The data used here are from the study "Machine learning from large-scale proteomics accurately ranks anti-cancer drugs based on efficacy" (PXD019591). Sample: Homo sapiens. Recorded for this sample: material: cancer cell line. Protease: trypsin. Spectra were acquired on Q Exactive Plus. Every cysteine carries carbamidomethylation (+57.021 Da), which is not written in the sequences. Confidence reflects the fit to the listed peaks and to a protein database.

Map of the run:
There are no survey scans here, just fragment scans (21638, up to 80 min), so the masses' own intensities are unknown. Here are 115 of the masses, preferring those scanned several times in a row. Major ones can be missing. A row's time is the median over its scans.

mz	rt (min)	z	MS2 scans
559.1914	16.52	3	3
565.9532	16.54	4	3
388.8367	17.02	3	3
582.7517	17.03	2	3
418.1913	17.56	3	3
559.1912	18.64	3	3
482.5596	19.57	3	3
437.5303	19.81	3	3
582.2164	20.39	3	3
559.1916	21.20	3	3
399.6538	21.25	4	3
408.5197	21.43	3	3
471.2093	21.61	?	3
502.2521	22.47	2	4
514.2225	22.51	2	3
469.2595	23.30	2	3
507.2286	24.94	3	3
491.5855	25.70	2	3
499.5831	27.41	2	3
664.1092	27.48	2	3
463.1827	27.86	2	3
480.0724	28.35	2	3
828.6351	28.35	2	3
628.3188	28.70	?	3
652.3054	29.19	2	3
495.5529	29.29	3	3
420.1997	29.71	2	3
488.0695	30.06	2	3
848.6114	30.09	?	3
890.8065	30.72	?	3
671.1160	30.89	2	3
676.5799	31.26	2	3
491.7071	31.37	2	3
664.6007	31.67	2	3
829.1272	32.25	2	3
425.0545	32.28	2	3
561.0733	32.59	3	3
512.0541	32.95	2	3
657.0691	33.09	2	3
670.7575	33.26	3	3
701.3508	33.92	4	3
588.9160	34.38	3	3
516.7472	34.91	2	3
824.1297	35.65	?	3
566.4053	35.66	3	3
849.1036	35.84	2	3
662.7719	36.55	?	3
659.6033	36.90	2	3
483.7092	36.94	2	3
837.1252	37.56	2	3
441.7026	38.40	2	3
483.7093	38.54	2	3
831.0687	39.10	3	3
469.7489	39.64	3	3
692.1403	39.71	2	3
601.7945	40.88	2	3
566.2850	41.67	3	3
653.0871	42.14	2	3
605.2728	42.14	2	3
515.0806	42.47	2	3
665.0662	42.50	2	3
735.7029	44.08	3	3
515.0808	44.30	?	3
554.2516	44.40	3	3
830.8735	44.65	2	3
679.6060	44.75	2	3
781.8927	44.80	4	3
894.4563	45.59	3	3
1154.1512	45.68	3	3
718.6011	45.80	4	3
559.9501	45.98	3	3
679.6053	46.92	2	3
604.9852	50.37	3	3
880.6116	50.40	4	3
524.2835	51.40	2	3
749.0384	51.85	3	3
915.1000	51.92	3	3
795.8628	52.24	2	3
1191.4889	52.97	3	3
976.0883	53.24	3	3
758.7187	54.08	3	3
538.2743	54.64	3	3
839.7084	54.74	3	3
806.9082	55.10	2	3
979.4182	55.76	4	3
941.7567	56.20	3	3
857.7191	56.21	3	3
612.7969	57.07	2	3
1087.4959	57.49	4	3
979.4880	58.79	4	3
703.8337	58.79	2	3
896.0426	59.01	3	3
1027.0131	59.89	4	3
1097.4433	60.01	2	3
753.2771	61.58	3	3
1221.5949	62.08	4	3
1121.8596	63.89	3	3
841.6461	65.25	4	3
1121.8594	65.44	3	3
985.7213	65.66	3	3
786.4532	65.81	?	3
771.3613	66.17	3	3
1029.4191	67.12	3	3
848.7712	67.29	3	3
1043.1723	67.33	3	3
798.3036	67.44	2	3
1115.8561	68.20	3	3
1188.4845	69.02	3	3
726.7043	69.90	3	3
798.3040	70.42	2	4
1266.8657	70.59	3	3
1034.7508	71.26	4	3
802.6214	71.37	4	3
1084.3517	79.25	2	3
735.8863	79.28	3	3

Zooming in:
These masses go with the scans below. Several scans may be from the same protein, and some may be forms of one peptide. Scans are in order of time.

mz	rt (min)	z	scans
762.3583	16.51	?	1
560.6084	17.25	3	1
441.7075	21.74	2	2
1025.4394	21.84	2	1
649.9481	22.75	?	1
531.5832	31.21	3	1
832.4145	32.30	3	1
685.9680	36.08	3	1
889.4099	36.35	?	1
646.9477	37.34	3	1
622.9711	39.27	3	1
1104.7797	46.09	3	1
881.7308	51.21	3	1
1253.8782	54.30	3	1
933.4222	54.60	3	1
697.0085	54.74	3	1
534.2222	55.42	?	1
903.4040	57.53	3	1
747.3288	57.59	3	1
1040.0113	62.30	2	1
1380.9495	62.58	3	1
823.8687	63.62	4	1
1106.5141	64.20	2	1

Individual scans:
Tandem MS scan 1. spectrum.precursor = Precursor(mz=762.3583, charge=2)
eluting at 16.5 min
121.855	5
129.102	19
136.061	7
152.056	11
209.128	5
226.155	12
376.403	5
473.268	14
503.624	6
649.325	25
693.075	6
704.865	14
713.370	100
Peaks accounted for: 473.268 y4, 226.155 b2 +KP, 129.102 y1-H2O, 649.325 y12-H3PO4(2+), 209.128 b2-NH3, 713.370 prec-H3PO4(2+)
Rank 1: KPS(+79.97)NASEKEPTQK
Confidence in the match: tentative, 55%
Also possible: KPSNAS(+79.97)EKEPTQK - doubtful, 35%
The site of the modification is ambiguous.

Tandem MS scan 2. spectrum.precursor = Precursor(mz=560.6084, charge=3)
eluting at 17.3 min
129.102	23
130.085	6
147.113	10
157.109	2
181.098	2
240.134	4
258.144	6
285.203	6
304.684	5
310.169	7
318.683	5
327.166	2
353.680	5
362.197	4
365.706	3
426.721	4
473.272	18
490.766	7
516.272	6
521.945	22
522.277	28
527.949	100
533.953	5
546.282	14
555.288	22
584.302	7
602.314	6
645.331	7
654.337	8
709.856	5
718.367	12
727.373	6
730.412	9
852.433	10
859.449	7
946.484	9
Peaks accounted for: 147.113 y1 +K, 473.272 y4 +PTQ, 602.314 y5 +E, 730.412 y6 +K, 365.706 y6(2+), 859.449 y7 +E, 946.484 y8 +S, 285.203 b2 +RK, 129.102 y1-H2O, 130.085 y1-NH3, 258.144 y2-NH3, 584.302 y5-H2O, 318.683 b6-H3PO4(2+), 362.197 b7-H3PO4(2+), 852.433 b8-H3PO4, 426.721 b8-H3PO4(2+), 490.766 b9-H3PO4(2+), 555.288 b10-H3PO4(2+), 654.337 b12-H3PO4(2+), 718.367 b13-H3PO4(2+), 527.949 prec-H3PO4(3+), 327.166 PTQ internal
Rank 1: RKPS(+79.97)NASEKEPTQK
Confidence in the match: fairly confident, 95%

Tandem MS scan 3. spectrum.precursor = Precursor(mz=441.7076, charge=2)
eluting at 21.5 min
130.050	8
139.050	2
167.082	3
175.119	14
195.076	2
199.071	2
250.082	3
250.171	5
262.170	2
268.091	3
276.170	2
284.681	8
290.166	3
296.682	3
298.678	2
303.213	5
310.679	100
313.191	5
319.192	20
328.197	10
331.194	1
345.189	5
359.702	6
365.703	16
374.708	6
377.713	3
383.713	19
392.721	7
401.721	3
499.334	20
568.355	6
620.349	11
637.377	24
Peaks accounted for: 175.119 y1 +R, 303.213 y2 +K, 499.334 y4 +PV, 250.171 y4(2+), 130.050 b1 +(+42.01)-S, 568.355 y5-H3PO4, 284.681 y5-H3PO4(2+), 328.197 y6-H3PO4(2+), 199.071 b2-H2O, 392.721 prec-H3PO4(2+)
Rank 1: (+42.01)-SSS(+79.97)PVKR
Confidence in the match: confident, 99%

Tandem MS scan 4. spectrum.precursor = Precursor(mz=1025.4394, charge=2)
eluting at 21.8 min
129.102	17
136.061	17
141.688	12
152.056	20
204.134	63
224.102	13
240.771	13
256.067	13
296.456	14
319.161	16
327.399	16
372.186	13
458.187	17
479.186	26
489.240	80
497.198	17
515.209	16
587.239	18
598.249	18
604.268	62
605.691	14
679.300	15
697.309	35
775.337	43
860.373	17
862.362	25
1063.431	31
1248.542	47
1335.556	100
Peaks accounted for: 204.134 y2 +GK, 319.161 y3 +N(+0.98), 604.268 y6 +NGN, 775.337 y8 +GN, 862.362 y9 +S, 1063.431 y11 +SN, 1335.556 y14 +SGQ, 515.209 b6, 129.102 y1-H2O, 587.239 y6-NH3, 224.102 b3-H2O, 497.198 b6-H2O, 598.249 b7-H2O, 697.309 b8-H2O, 372.186 VSGQ internal, 458.187 PSGTD internal
Rank 1: GPSGTDTVSGQSNSGNNGNN(+0.98)GK
Confidence in the match: leaning, 70%
Also possible: GPSGTDTVSGQSNSGNN(+0.98)GNNGK - doubtful, 20%
The site of the modification is ambiguous.

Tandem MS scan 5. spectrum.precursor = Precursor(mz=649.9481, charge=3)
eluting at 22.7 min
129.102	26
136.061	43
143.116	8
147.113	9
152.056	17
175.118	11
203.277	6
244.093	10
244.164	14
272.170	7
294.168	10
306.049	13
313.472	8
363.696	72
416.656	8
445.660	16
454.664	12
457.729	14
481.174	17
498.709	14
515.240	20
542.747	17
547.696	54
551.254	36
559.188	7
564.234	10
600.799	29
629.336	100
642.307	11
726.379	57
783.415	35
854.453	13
Peaks accounted for: 175.118 y1 +R, 629.336 y7, 726.379 y8 +P, 363.696 y8(2+), 783.415 y9 +G, 854.453 y10 +A, 294.168 b2 +RH, 454.664 b8(2+), 547.696 b10(2+) +AD, 445.660 b8-H2O(2+), 481.174 b9-H2O(2+), 498.709 b10-H3PO4(2+), 244.093 DAG internal
Rank 1: RHS(+79.97)STGDSADAGPPAAGSAR
Confidence in the match: doubtful, 30%
Also possible: RHSS(+79.97)TGDSADAGPPAAGSAR - doubtful, 25%; RHSSTGDS(+79.97)ADAGPPAAGSAR - doubtful, 20%; RHSST(+79.97)GDSADAGPPAAGSAR - doubtful, 15%
The site of the modification is ambiguous.

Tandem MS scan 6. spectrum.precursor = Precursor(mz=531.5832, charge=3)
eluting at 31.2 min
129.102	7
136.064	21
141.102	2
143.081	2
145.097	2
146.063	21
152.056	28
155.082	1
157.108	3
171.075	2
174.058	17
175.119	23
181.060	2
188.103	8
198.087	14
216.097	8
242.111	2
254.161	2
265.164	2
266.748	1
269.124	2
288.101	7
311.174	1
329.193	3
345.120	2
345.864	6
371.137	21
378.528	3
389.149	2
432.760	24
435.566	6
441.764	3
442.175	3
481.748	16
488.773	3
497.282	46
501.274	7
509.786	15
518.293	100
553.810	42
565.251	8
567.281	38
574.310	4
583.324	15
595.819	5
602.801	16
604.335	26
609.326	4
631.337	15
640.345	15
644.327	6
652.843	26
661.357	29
Peaks accounted for: 175.119 y1 +R, 265.164 y4(2+) +PTR, 567.281 y9(2+), 602.801 y10(2+) +A, 174.058 b1 +(+42.01)-M, 288.101 b2 +N, 389.149 b3 +T, 157.108 y1-H2O, 518.293 y9-H3PO4(2+), 553.810 y10-H3PO4(2+), 604.335 y11-H3PO4(2+), 661.357 y12-H3PO4(2+), 371.137 b3-H2O, 442.175 b4-H2O, 146.063 a1, 188.103 NT-CO internal, 198.087 NT-H2O internal, 216.097 NT internal, 254.161 RP internal
Rank 1: (+42.01)-MNTAPSRPS(+79.97)PTRR
Confidence in the match: fairly confident, 85%
Also possible: (+42.01)-MNTAPS(+79.97)RPSPTRR - doubtful, 5%; (+42.01)-MNTAPSRPSPT(+79.97)RR - doubtful, 5%
The site of the modification is ambiguous.

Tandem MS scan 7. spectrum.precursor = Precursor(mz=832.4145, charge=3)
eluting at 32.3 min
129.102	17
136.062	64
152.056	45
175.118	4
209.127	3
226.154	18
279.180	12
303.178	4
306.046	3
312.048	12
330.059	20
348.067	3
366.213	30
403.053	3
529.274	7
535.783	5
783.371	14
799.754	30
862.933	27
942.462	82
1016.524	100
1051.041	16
Peaks accounted for: 175.118 y1 +R, 303.178 y3 +AG, 529.274 y5 +PE, 942.462 y9, 535.783 y10(2+) +K, 862.933 y16(2+), 1016.524 y19(2+) +PPL, 226.154 b2 +KP, 1051.041 y20-H3PO4(2+), 209.127 b2-NH3, 279.180 b3-H2O, 366.213 b4-H3PO4, 799.754 prec-H3PO4(3+)
Rank 1: KPAS(+79.97)PPLPATQQEKPSQTPEAGR
Confidence in the match: fairly confident, 90%

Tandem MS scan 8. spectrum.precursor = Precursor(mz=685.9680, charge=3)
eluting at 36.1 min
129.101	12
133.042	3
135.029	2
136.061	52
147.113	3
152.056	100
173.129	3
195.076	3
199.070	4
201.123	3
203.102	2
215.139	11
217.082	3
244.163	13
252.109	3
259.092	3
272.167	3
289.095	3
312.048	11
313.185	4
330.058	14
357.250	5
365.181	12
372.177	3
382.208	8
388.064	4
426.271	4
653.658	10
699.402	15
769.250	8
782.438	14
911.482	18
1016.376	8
Peaks accounted for: 147.113 y1 +K, 244.163 y2 +P, 1016.376 y8, 426.271 b4, 782.438 b8, 911.482 b9 +E, 129.101 y1-H2O, 313.185 y3-H3PO4, 769.250 y6-NH3, 133.042 immonium C(cam)
Rank 1: KPLSLAGDEETECQSS(+79.97)PK
Confidence in the match: leaning, 75%
Also possible: KPLSLAGDEETECQS(+79.97)SPK - doubtful, 10%
The site of the modification is ambiguous.

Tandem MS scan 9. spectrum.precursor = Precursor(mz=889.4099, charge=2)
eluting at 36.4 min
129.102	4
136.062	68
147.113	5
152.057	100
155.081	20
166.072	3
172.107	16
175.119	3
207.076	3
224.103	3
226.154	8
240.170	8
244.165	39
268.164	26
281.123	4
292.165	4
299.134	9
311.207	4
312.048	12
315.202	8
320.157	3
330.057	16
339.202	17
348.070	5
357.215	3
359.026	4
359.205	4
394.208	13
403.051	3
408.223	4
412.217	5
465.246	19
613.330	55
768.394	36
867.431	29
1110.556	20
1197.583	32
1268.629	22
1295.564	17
Peaks accounted for: 147.113 y1 +K, 244.165 y2 +P, 315.202 y3 +A, 613.330 y6 +PNS, 1295.564 y13, 299.134 b4, 412.217 b5 +L, 129.102 y1-H2O, 226.154 y2-H2O, 867.431 y9-H3PO4, 1110.556 y12-H3PO4, 1197.583 y13-H3PO4, 1268.629 y14-H3PO4, 768.394 y17-H3PO4(2+), 224.103 b3-H2O, 281.123 b4-H2O, 394.208 b5-H2O, 465.246 b6-H2O, 155.081 PG internal, 268.164 PGL internal, 339.202 PGLA internal
Rank 1: GSPGLASGSVGQS(+79.97)PNSAPK
Confidence in the match: confident, 98%

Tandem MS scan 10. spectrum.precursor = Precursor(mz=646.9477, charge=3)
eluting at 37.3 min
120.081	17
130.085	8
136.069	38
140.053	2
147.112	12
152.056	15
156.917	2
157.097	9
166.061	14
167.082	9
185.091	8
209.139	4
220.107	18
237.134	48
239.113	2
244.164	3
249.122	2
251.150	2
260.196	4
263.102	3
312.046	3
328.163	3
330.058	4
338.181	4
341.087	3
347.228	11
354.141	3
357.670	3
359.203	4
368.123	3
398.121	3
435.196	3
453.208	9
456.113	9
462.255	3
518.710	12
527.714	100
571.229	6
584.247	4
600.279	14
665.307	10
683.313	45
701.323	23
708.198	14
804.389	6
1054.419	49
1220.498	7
Peaks accounted for: 147.112 y1 +K, 260.196 y2 +L, 347.228 y3 +S, 462.255 y4 +D, 357.670 y6(2+) +DH, 1054.419 y8 +PY(+79.97), 527.714 y8(2+), 571.229 y9(2+) +S, 237.134 b2 +VH, 338.181 b3 +T, 453.208 b4 +D, 600.279 b5 +F, 701.323 b6 +T, 130.085 y1-NH3, 518.710 y8-H2O(2+), 1220.498 y10-H2O, 435.196 b4-H2O, 683.313 b6-H2O, 209.139 a2, 157.097 PS-CO internal, 167.082 PS-H2O internal, 185.091 PS internal, 239.113 HT internal, 249.122 FT internal, 263.102 DF internal, 341.087 PY(+79.97) internal, 354.141 HTD internal, 456.113 PY(+79.97)D internal, 708.198 PY(+79.97)DHD internal, 120.081 immonium F
Rank 1: VHTDFTPSPY(+79.97)DHDSLK
Confidence in the match: confident, 99%

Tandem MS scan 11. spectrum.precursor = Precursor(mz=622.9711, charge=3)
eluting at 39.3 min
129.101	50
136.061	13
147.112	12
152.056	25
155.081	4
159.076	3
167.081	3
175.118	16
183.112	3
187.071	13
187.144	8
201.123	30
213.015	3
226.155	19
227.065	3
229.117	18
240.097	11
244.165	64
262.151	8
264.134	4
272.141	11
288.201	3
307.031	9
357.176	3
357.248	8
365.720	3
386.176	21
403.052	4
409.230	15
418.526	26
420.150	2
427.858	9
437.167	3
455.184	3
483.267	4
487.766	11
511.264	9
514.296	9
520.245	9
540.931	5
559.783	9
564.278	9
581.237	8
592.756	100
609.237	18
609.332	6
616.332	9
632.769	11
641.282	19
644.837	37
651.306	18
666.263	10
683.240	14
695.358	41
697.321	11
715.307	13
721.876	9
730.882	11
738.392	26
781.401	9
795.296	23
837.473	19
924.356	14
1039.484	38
Peaks accounted for: 147.112 y1 +K, 244.165 y2 +P, 357.248 y3 +I, 715.307 y5 +Y(+79.97)D, 1039.484 y8 +PNI, 520.245 y8(2+), 229.117 b2 +VE, 357.176 b3 +Q, 129.101 y1-H2O, 226.155 y2-H2O, 201.123 a2, 683.240 PNIY(+79.97)D internal
Rank 1: VEQQNTKPNIY(+79.97)DIPK
Confidence in the match: confident, 99%

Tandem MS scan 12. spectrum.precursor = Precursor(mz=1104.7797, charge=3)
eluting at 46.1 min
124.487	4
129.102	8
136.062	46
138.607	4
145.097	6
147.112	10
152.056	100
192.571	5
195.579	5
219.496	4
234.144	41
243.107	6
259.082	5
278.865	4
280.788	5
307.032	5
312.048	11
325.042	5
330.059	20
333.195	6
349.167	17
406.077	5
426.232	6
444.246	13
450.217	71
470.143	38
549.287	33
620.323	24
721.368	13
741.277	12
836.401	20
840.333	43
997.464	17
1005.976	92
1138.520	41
Peaks accounted for: 147.112 y1 +K, 234.144 y2 +S, 349.167 y3 +D, 450.217 y4 +T, 549.287 y5 +V, 620.323 y6 +A, 721.368 y7 +T, 836.401 y8 +D, 1138.520 y11 +SSQ, 129.102 y1-H2O
Rank 1: TTS(+79.97)EDNEVFGEADANQNNGTSSQDTAVTDSK
Confidence in the match: doubtful, 35%
Also possible: TT(+79.97)SEDNEVFGEADANQNNGTSSQDTAVTDSK - doubtful, 20%; T(+79.97)TSEDNEVFGEADANQNNGTSSQDTAVTDSK - doubtful, 20%; TTSEDNEVFGEADANQNNGT(+79.97)SSQDTAVTDSK - doubtful, 10%
The site of the modification is ambiguous.

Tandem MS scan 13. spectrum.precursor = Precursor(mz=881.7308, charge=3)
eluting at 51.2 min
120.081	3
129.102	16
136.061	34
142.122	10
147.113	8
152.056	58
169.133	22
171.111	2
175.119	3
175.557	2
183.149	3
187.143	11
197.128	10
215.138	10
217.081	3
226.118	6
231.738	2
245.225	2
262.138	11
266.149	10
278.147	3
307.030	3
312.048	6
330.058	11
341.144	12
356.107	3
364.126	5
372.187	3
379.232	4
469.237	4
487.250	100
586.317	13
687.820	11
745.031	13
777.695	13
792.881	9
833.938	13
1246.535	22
Peaks accounted for: 147.113 y1 +K, 262.138 y2 +D, 487.250 y4 +PQ, 586.317 y5 +V, 1246.535 y11, 687.820 y12(2+) +K, 792.881 y14(2+) +PI, 215.138 b2 +LT, 129.102 y1-H2O, 372.187 y3-H2O, 469.237 y4-H2O, 197.128 b2-H2O, 187.143 a2, 226.118 PQ internal, 341.144 PQD internal, 364.126 PVS(+79.97) internal
Rank 1: LTPVS(+79.97)LSNS(+79.97)PIKGADCQEVPQDK
Confidence in the match: doubtful, 35%
Also possible: LTPVSLS(+79.97)NS(+79.97)PIKGADCQEVPQDK - doubtful, 25%; LT(+79.97)PVSLSNS(+79.97)PIKGADCQEVPQDK - doubtful, 10%; LTPVS(+79.97)LS(+79.97)NSPIKGADCQEVPQDK - doubtful, 10%
The site of the modification is ambiguous.

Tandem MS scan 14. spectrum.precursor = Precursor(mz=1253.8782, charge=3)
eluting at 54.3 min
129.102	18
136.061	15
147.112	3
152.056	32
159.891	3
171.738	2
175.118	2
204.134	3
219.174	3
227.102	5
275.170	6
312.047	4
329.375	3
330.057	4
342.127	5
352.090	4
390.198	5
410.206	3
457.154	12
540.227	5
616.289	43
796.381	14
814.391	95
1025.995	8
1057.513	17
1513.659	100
Peaks accounted for: 147.112 y1 +K, 204.134 y2 +G, 275.170 y3 +A, 390.198 y4 +D, 616.289 y6 +PE, 814.391 y8 +PT, 1057.513 y11 +SGV, 1513.659 y15, 129.102 y1-H2O, 796.381 y8-H2O, 227.102 PE internal, 342.127 PED internal, 352.090 PSS(+79.97) internal, 457.154 PEDD internal, 540.227 PTPED internal
Rank 1: SKPSS(+79.97)PVVS(+79.97)EKEFNLDDNIPEDDSGVPTPEDAGK
Confidence in the match: doubtful, 15%
Also possible: SKPS(+79.97)S(+79.97)PVVSEKEFNLDDNIPEDDSGVPTPEDAGK - doubtful, 15%; S(+79.97)KPSS(+79.97)PVVSEKEFNLDDNIPEDDSGVPTPEDAGK - doubtful, 15%
The site of the modification is ambiguous.

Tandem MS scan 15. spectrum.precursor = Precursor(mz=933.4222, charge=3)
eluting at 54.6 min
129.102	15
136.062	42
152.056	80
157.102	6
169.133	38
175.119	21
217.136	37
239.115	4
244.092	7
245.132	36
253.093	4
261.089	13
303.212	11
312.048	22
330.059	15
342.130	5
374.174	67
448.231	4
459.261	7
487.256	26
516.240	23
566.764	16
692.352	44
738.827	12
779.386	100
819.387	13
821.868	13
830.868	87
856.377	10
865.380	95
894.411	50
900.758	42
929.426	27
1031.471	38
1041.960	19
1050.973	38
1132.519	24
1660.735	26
Peaks accounted for: 175.119 y1 +R, 448.231 y3 +CL, 692.352 y5 +PF, 779.386 y6 +S, 894.411 y7 +D, 1031.471 y8 +H, 516.240 y8(2+), 1132.519 y9 +T, 566.764 y9(2+), 738.827 y12(2+) +SQE, 1660.735 y14 +PS, 830.868 y14(2+), 245.132 b2 +LM, 374.174 b3 +E, 487.256 b4 +L, 821.868 y14-H2O(2+), 865.380 y15-H3PO4(2+), 929.426 y16-H3PO4(2+), 1050.973 y18-H3PO4(2+), 217.136 a2, 459.261 a4, 900.758 prec-H3PO4(3+), 239.115 TH internal, 244.092 NE internal, 253.093 HD internal, 261.089 ME internal
Rank 1: LMELLNEKS(+79.97)PSSQETHDSPFCLR
Confidence in the match: confident, 98%

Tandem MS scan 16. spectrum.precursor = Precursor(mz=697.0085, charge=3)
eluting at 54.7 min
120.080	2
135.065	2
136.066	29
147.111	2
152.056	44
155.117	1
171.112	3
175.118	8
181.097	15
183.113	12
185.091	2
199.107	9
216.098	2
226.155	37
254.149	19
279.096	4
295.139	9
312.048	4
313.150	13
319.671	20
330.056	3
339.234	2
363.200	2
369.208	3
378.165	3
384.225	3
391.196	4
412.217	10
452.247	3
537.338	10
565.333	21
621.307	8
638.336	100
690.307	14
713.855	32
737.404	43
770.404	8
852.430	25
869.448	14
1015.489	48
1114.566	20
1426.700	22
Peaks accounted for: 175.118 y1 +R, 638.336 y5, 319.671 y5(2+), 737.404 y6 +V, 369.208 y6(2+), 852.430 y7 +D, 1015.489 y8 +Y, 1114.566 y9 +V, 1426.700 y12 +PSQ, 713.855 y12(2+), 770.404 y13(2+) +L, 869.448 y15(2+) +PT, 621.307 y5-NH3, 254.149 b3-H3PO4, 452.247 b5-H3PO4, 565.333 b6-H3PO4, 171.112 PT-CO internal, 181.097 PT-H2O internal, 185.091 PS internal, 199.107 PT internal, 216.098 SQ internal, 279.096 YD internal, 295.139 PSQ-H2O internal, 313.150 PSQ internal, 378.165 VYD internal, 391.196 QVY internal, 412.217 PSQV internal, 690.307 PSQVYD internal
Rank 1: AS(+79.97)LPTLPSQVYDVPTQHR
Confidence in the match: confident, 99%

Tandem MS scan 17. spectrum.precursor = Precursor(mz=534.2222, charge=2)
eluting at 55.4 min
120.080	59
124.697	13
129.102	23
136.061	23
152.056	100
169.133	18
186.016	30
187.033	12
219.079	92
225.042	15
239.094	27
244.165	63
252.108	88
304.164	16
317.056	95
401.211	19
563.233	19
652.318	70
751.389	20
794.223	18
Peaks accounted for: 186.016 y1 +S(+79.97), 317.056 y2 +M, 252.108 b2 +HN, 652.318 b6, 751.389 b7 +V, 219.079 y2-H3PO4, 304.164 VFG internal, 120.080 immonium F
Rank 1: HNPVFGVMS(+79.97)
Confidence in the match: confident, 99%

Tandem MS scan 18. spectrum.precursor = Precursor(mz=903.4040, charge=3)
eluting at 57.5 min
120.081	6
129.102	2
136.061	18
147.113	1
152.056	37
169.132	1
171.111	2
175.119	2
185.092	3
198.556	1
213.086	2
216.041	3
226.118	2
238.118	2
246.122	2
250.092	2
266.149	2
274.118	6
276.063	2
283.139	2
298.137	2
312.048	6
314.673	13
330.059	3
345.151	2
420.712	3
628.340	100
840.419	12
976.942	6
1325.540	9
Peaks accounted for: 175.119 y1 +R, 266.149 y5(2+), 628.340 y6 +P, 314.673 y6(2+), 840.419 y8 +PD, 420.712 y8(2+), 976.942 y17(2+), 274.118 b2 +SW, 345.151 b3 +A, 246.122 a2, 185.092 PD-CO internal, 213.086 PD internal, 226.118 PQ internal, 283.139 GPQ internal, 120.081 immonium F, 216.041 immonium Y(ph)
Rank 1: SWAEGPQPPTAQVY(+79.97)EFPDPPTSAR
Confidence in the match: leaning, 80%
Also possible: SWAEGPQPPT(+79.97)AQVYEFPDPPTSAR - doubtful, 10%
The site of the modification is ambiguous.

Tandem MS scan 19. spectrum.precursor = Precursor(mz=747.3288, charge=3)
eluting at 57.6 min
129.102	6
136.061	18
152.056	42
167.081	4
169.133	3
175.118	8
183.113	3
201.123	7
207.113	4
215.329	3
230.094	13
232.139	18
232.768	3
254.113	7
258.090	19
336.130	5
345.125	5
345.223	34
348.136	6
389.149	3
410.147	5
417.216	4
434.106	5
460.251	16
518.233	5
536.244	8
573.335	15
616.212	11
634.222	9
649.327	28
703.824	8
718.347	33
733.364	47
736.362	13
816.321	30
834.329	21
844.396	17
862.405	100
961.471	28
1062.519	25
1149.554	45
Peaks accounted for: 175.118 y1 +R, 232.139 y2 +G, 345.223 y3 +L, 460.251 y4 +D, 573.335 y5 +L, 733.364 y6 +C, 862.405 y7 +E, 961.471 y8 +V, 1062.519 y9 +T, 1149.554 y10 +S, 703.824 y12(2+) +PC, 434.106 b3 +S(+79.97)HE, 634.222 b5 +SL, 834.329 b7 +LS, 844.396 y7-H2O, 336.130 b3-H3PO4, 536.244 b5-H3PO4, 616.212 b5-H2O, 649.327 b6-H3PO4, 736.362 b7-H3PO4, 816.321 b7-H2O, 417.216 b8-H3PO4(2+), 183.113 SL-H2O internal, 201.123 SL internal, 230.094 PC-CO internal, 258.090 PC internal, 389.149 VEC internal
Rank 1: S(+79.97)HESLLSPCSTVECLDLGR
Confidence in the match: confident, 98%

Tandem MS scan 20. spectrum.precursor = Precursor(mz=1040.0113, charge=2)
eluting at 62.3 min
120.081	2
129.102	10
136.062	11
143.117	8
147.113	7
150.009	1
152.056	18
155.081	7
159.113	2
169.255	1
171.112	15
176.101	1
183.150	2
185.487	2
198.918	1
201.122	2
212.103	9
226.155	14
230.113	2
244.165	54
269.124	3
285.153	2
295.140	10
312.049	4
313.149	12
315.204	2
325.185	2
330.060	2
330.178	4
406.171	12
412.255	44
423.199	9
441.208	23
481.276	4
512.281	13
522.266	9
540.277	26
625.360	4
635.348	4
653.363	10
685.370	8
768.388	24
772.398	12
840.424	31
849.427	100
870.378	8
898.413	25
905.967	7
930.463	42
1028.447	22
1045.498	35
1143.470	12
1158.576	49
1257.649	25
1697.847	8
Peaks accounted for: 147.113 y1 +K, 244.165 y2 +P, 315.204 y3 +A, 412.255 y4 +P, 870.378 y8, 1028.447 y10 +GT, 1143.470 y11 +D, 898.413 y18(2+), 171.112 b2 +GL, 129.102 y1-H2O, 226.155 y2-H2O, 481.276 y5-H3PO4, 685.370 y7-H3PO4, 772.398 y8-H3PO4, 930.463 y10-H3PO4, 1045.498 y11-H3PO4, 1158.576 y12-H3PO4, 1257.649 y13-H3PO4, 1697.847 y18-H3PO4, 849.427 y18-H3PO4(2+), 905.967 y19-H3PO4(2+), 143.117 a2, 155.081 PG internal, 212.103 PGG internal, 230.113 TQ internal, 313.149 PGGT internal, 325.185 LPGG internal, 441.208 PGGTQ internal, 540.277 PGGTQV internal, 120.081 immonium F
Rank 1: GLLPGGTQVLDGTSGFS(+79.97)PAPK
Confidence in the match: confident, 98%

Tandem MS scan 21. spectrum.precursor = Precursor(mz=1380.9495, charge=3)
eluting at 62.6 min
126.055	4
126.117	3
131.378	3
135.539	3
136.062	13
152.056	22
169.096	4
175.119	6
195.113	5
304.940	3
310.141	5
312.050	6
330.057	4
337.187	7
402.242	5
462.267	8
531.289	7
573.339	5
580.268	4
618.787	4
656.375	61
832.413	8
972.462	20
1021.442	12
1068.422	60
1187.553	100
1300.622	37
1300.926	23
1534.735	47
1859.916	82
Peaks accounted for: 175.119 y1 +R, 402.242 y4 +AGV, 832.413 y8, 1187.553 y11 +PEE, 1300.622 y12 +L, 1534.735 y14 +SF, 1859.916 y17 +PEV, 337.187 b4, 531.289 b6 +PP, 972.462 y18-NH3(2+), 169.096 AP internal, 195.113 PP internal, 573.339 PPPPAL internal
Rank 1: AAPPPPALT(+79.97)PDSQTVDS(+79.97)SCKTPEVSFLPEEATEEAGVR
Confidence in the match: doubtful, 10%
Also possible: AAPPPPALT(+79.97)PDSQTVDSS(+79.97)CKTPEVSFLPEEATEEAGVR - doubtful, 10%; AAPPPPALT(+79.97)PDS(+79.97)QTVDSSCKTPEVSFLPEEATEEAGVR - doubtful, 10%; AAPPPPALT(+79.97)PDSQTVDSSCKT(+79.97)PEVSFLPEEATEEAGVR - doubtful, 5%
The site of the modification is ambiguous.

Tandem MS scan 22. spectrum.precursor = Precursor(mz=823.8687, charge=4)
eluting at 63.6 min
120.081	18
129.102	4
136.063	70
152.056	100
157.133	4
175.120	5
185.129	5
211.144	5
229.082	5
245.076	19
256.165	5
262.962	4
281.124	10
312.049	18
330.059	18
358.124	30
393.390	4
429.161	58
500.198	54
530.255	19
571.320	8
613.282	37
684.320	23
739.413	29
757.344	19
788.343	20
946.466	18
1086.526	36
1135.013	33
Peaks accounted for: 175.120 y1 +R, 571.320 y5, 739.413 y7 +PA, 229.082 b2 +(+42.01)-AD, 358.124 b3 +E, 429.161 b4 +A, 500.198 b5 +A, 613.282 b6 +L, 684.320 b7 +A, 946.466 y20-H3PO4(2+), 256.165 AAL internal
Rank 1: (+42.01)-ADEAALALQPGGS(+79.97)PSAAGADREAASS(+79.97)PAGEPLR
Confidence in the match: tentative, 60%
Also possible: (+42.01)-ADEAALALQPGGS(+79.97)PSAAGADREAAS(+79.97)SPAGEPLR - doubtful, 20%; (+42.01)-ADEAALALQPGGS(+79.97)PS(+79.97)AAGADREAASSPAGEPLR - doubtful, 5%
The site of the modification is ambiguous.

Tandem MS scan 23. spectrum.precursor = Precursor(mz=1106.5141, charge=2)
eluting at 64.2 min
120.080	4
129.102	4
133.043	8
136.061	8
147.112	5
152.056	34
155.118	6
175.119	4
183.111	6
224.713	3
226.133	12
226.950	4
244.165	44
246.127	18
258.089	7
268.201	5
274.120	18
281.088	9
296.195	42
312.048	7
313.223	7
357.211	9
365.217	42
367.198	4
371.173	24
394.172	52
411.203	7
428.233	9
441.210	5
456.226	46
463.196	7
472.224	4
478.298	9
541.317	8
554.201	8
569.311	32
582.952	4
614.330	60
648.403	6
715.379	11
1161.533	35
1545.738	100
Peaks accounted for: 147.112 y1 +K, 244.165 y2 +P, 614.330 y5 +PCI, 715.379 y6 +T, 1161.533 y10, 1545.738 y14, 281.088 b2 +S(+79.97)L, 394.172 b3 +L, 554.201 b4 +C, 129.102 y1-H2O, 183.111 b2-H3PO4, 296.195 b3-H3PO4, 456.226 b4-H3PO4, 569.311 b5-H3PO4, 246.127 LC-CO internal, 258.089 PC internal, 274.120 LC internal, 371.173 CLP internal, 472.224 TPCI internal, 133.043 immonium C(cam)
Rank 1: S(+79.97)LLCLPSSISCAQTPCIPK
Confidence in the match: confident, 99%

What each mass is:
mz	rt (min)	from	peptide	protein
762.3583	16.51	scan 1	KPS(+79.97)NASEKEPTQK (site uncertain)	SASH3
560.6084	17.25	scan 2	RKPS(+79.97)NASEKEPTQK	SASH3
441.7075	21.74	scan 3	(+42.01)-SSS(+79.97)PVKR	TALDO1
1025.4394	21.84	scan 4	GPSGTDTVSGQSNSGNNGNN(+0.98)GK (site uncertain)	TNRC6B
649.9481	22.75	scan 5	RHS(+79.97)STGDSADAGPPAAGSAR (site uncertain)	CRACD
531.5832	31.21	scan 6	(+42.01)-MNTAPSRPS(+79.97)PTRR (site uncertain)	NCOA5
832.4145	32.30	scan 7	KPAS(+79.97)PPLPATQQEKPSQTPEAGR	CRACD
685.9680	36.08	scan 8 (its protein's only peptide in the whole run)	KPLSLAGDEETECQSS(+79.97)PK (site uncertain)	TRPT1 (rests on one peptide)
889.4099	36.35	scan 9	GSPGLASGSVGQS(+79.97)PNSAPK	SCARF1
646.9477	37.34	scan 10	VHTDFTPSPY(+79.97)DHDSLK	SASH3
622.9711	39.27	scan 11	VEQQNTKPNIY(+79.97)DIPK	CASS4
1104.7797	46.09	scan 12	TTS(+79.97)EDNEVFGEADANQNNGTSSQDTAVTDSK (site uncertain)	MBP
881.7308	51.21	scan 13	LTPVS(+79.97)LSNS(+79.97)PIKGADCQEVPQDK (site uncertain)	ATRX
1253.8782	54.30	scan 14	SKPSS(+79.97)PVVS(+79.97)EKEFNLDDNIPEDDSGVPTPEDAGK (only a guess)	SASH3, if the peptide is right
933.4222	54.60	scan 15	LMELLNEKS(+79.97)PSSQETHDSPFCLR	DEPTOR
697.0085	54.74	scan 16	AS(+79.97)LPTLPSQVYDVPTQHR	CASS4
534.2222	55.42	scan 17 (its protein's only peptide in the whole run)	HNPVFGVMS(+79.97)	ACTR3 (or a close relative) (rests on one peptide)
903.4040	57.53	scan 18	SWAEGPQPPTAQVY(+79.97)EFPDPPTSAR (site uncertain)	CASS4
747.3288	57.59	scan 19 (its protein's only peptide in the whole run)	S(+79.97)HESLLSPCSTVECLDLGR	RASAL2 (rests on one peptide)
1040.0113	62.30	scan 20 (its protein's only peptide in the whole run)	GLLPGGTQVLDGTSGFS(+79.97)PAPK	CCNL2 (rests on one peptide)
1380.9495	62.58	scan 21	AAPPPPALT(+79.97)PDSQTVDS(+79.97)SCKTPEVSFLPEEATEEAGVR (only a guess)	SCAF1, if the peptide is right
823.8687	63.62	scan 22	(+42.01)-ADEAALALQPGGS(+79.97)PSAAGADREAASS(+79.97)PAGEPLR (site uncertain)	SIRT1
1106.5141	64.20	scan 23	S(+79.97)LLCLPSSISCAQTPCIPK	IL16

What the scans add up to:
- Scans 1, 2 and 10: 3 peptides of SAM and SH3 domain-containing protein 3 (SASH3, O75995). These scans cover residues 4-17 and 180-195 of its 380 residues. Scan 14 may belong here too.
- Scans 5 and 7: 2 peptides of Capping protein-inhibiting regulator of actin dynamics (CRACD, Q6ZU35). These scans cover residues 871-890 and 1039-1061 of its 1233 residues.
- Scans 11, 16 and 18: 3 peptides of Cas scaffolding protein family member 4 (CASS4, Q9NQ75). These scans cover residues 118-141, 164-181 and 340-354 of its 786 residues.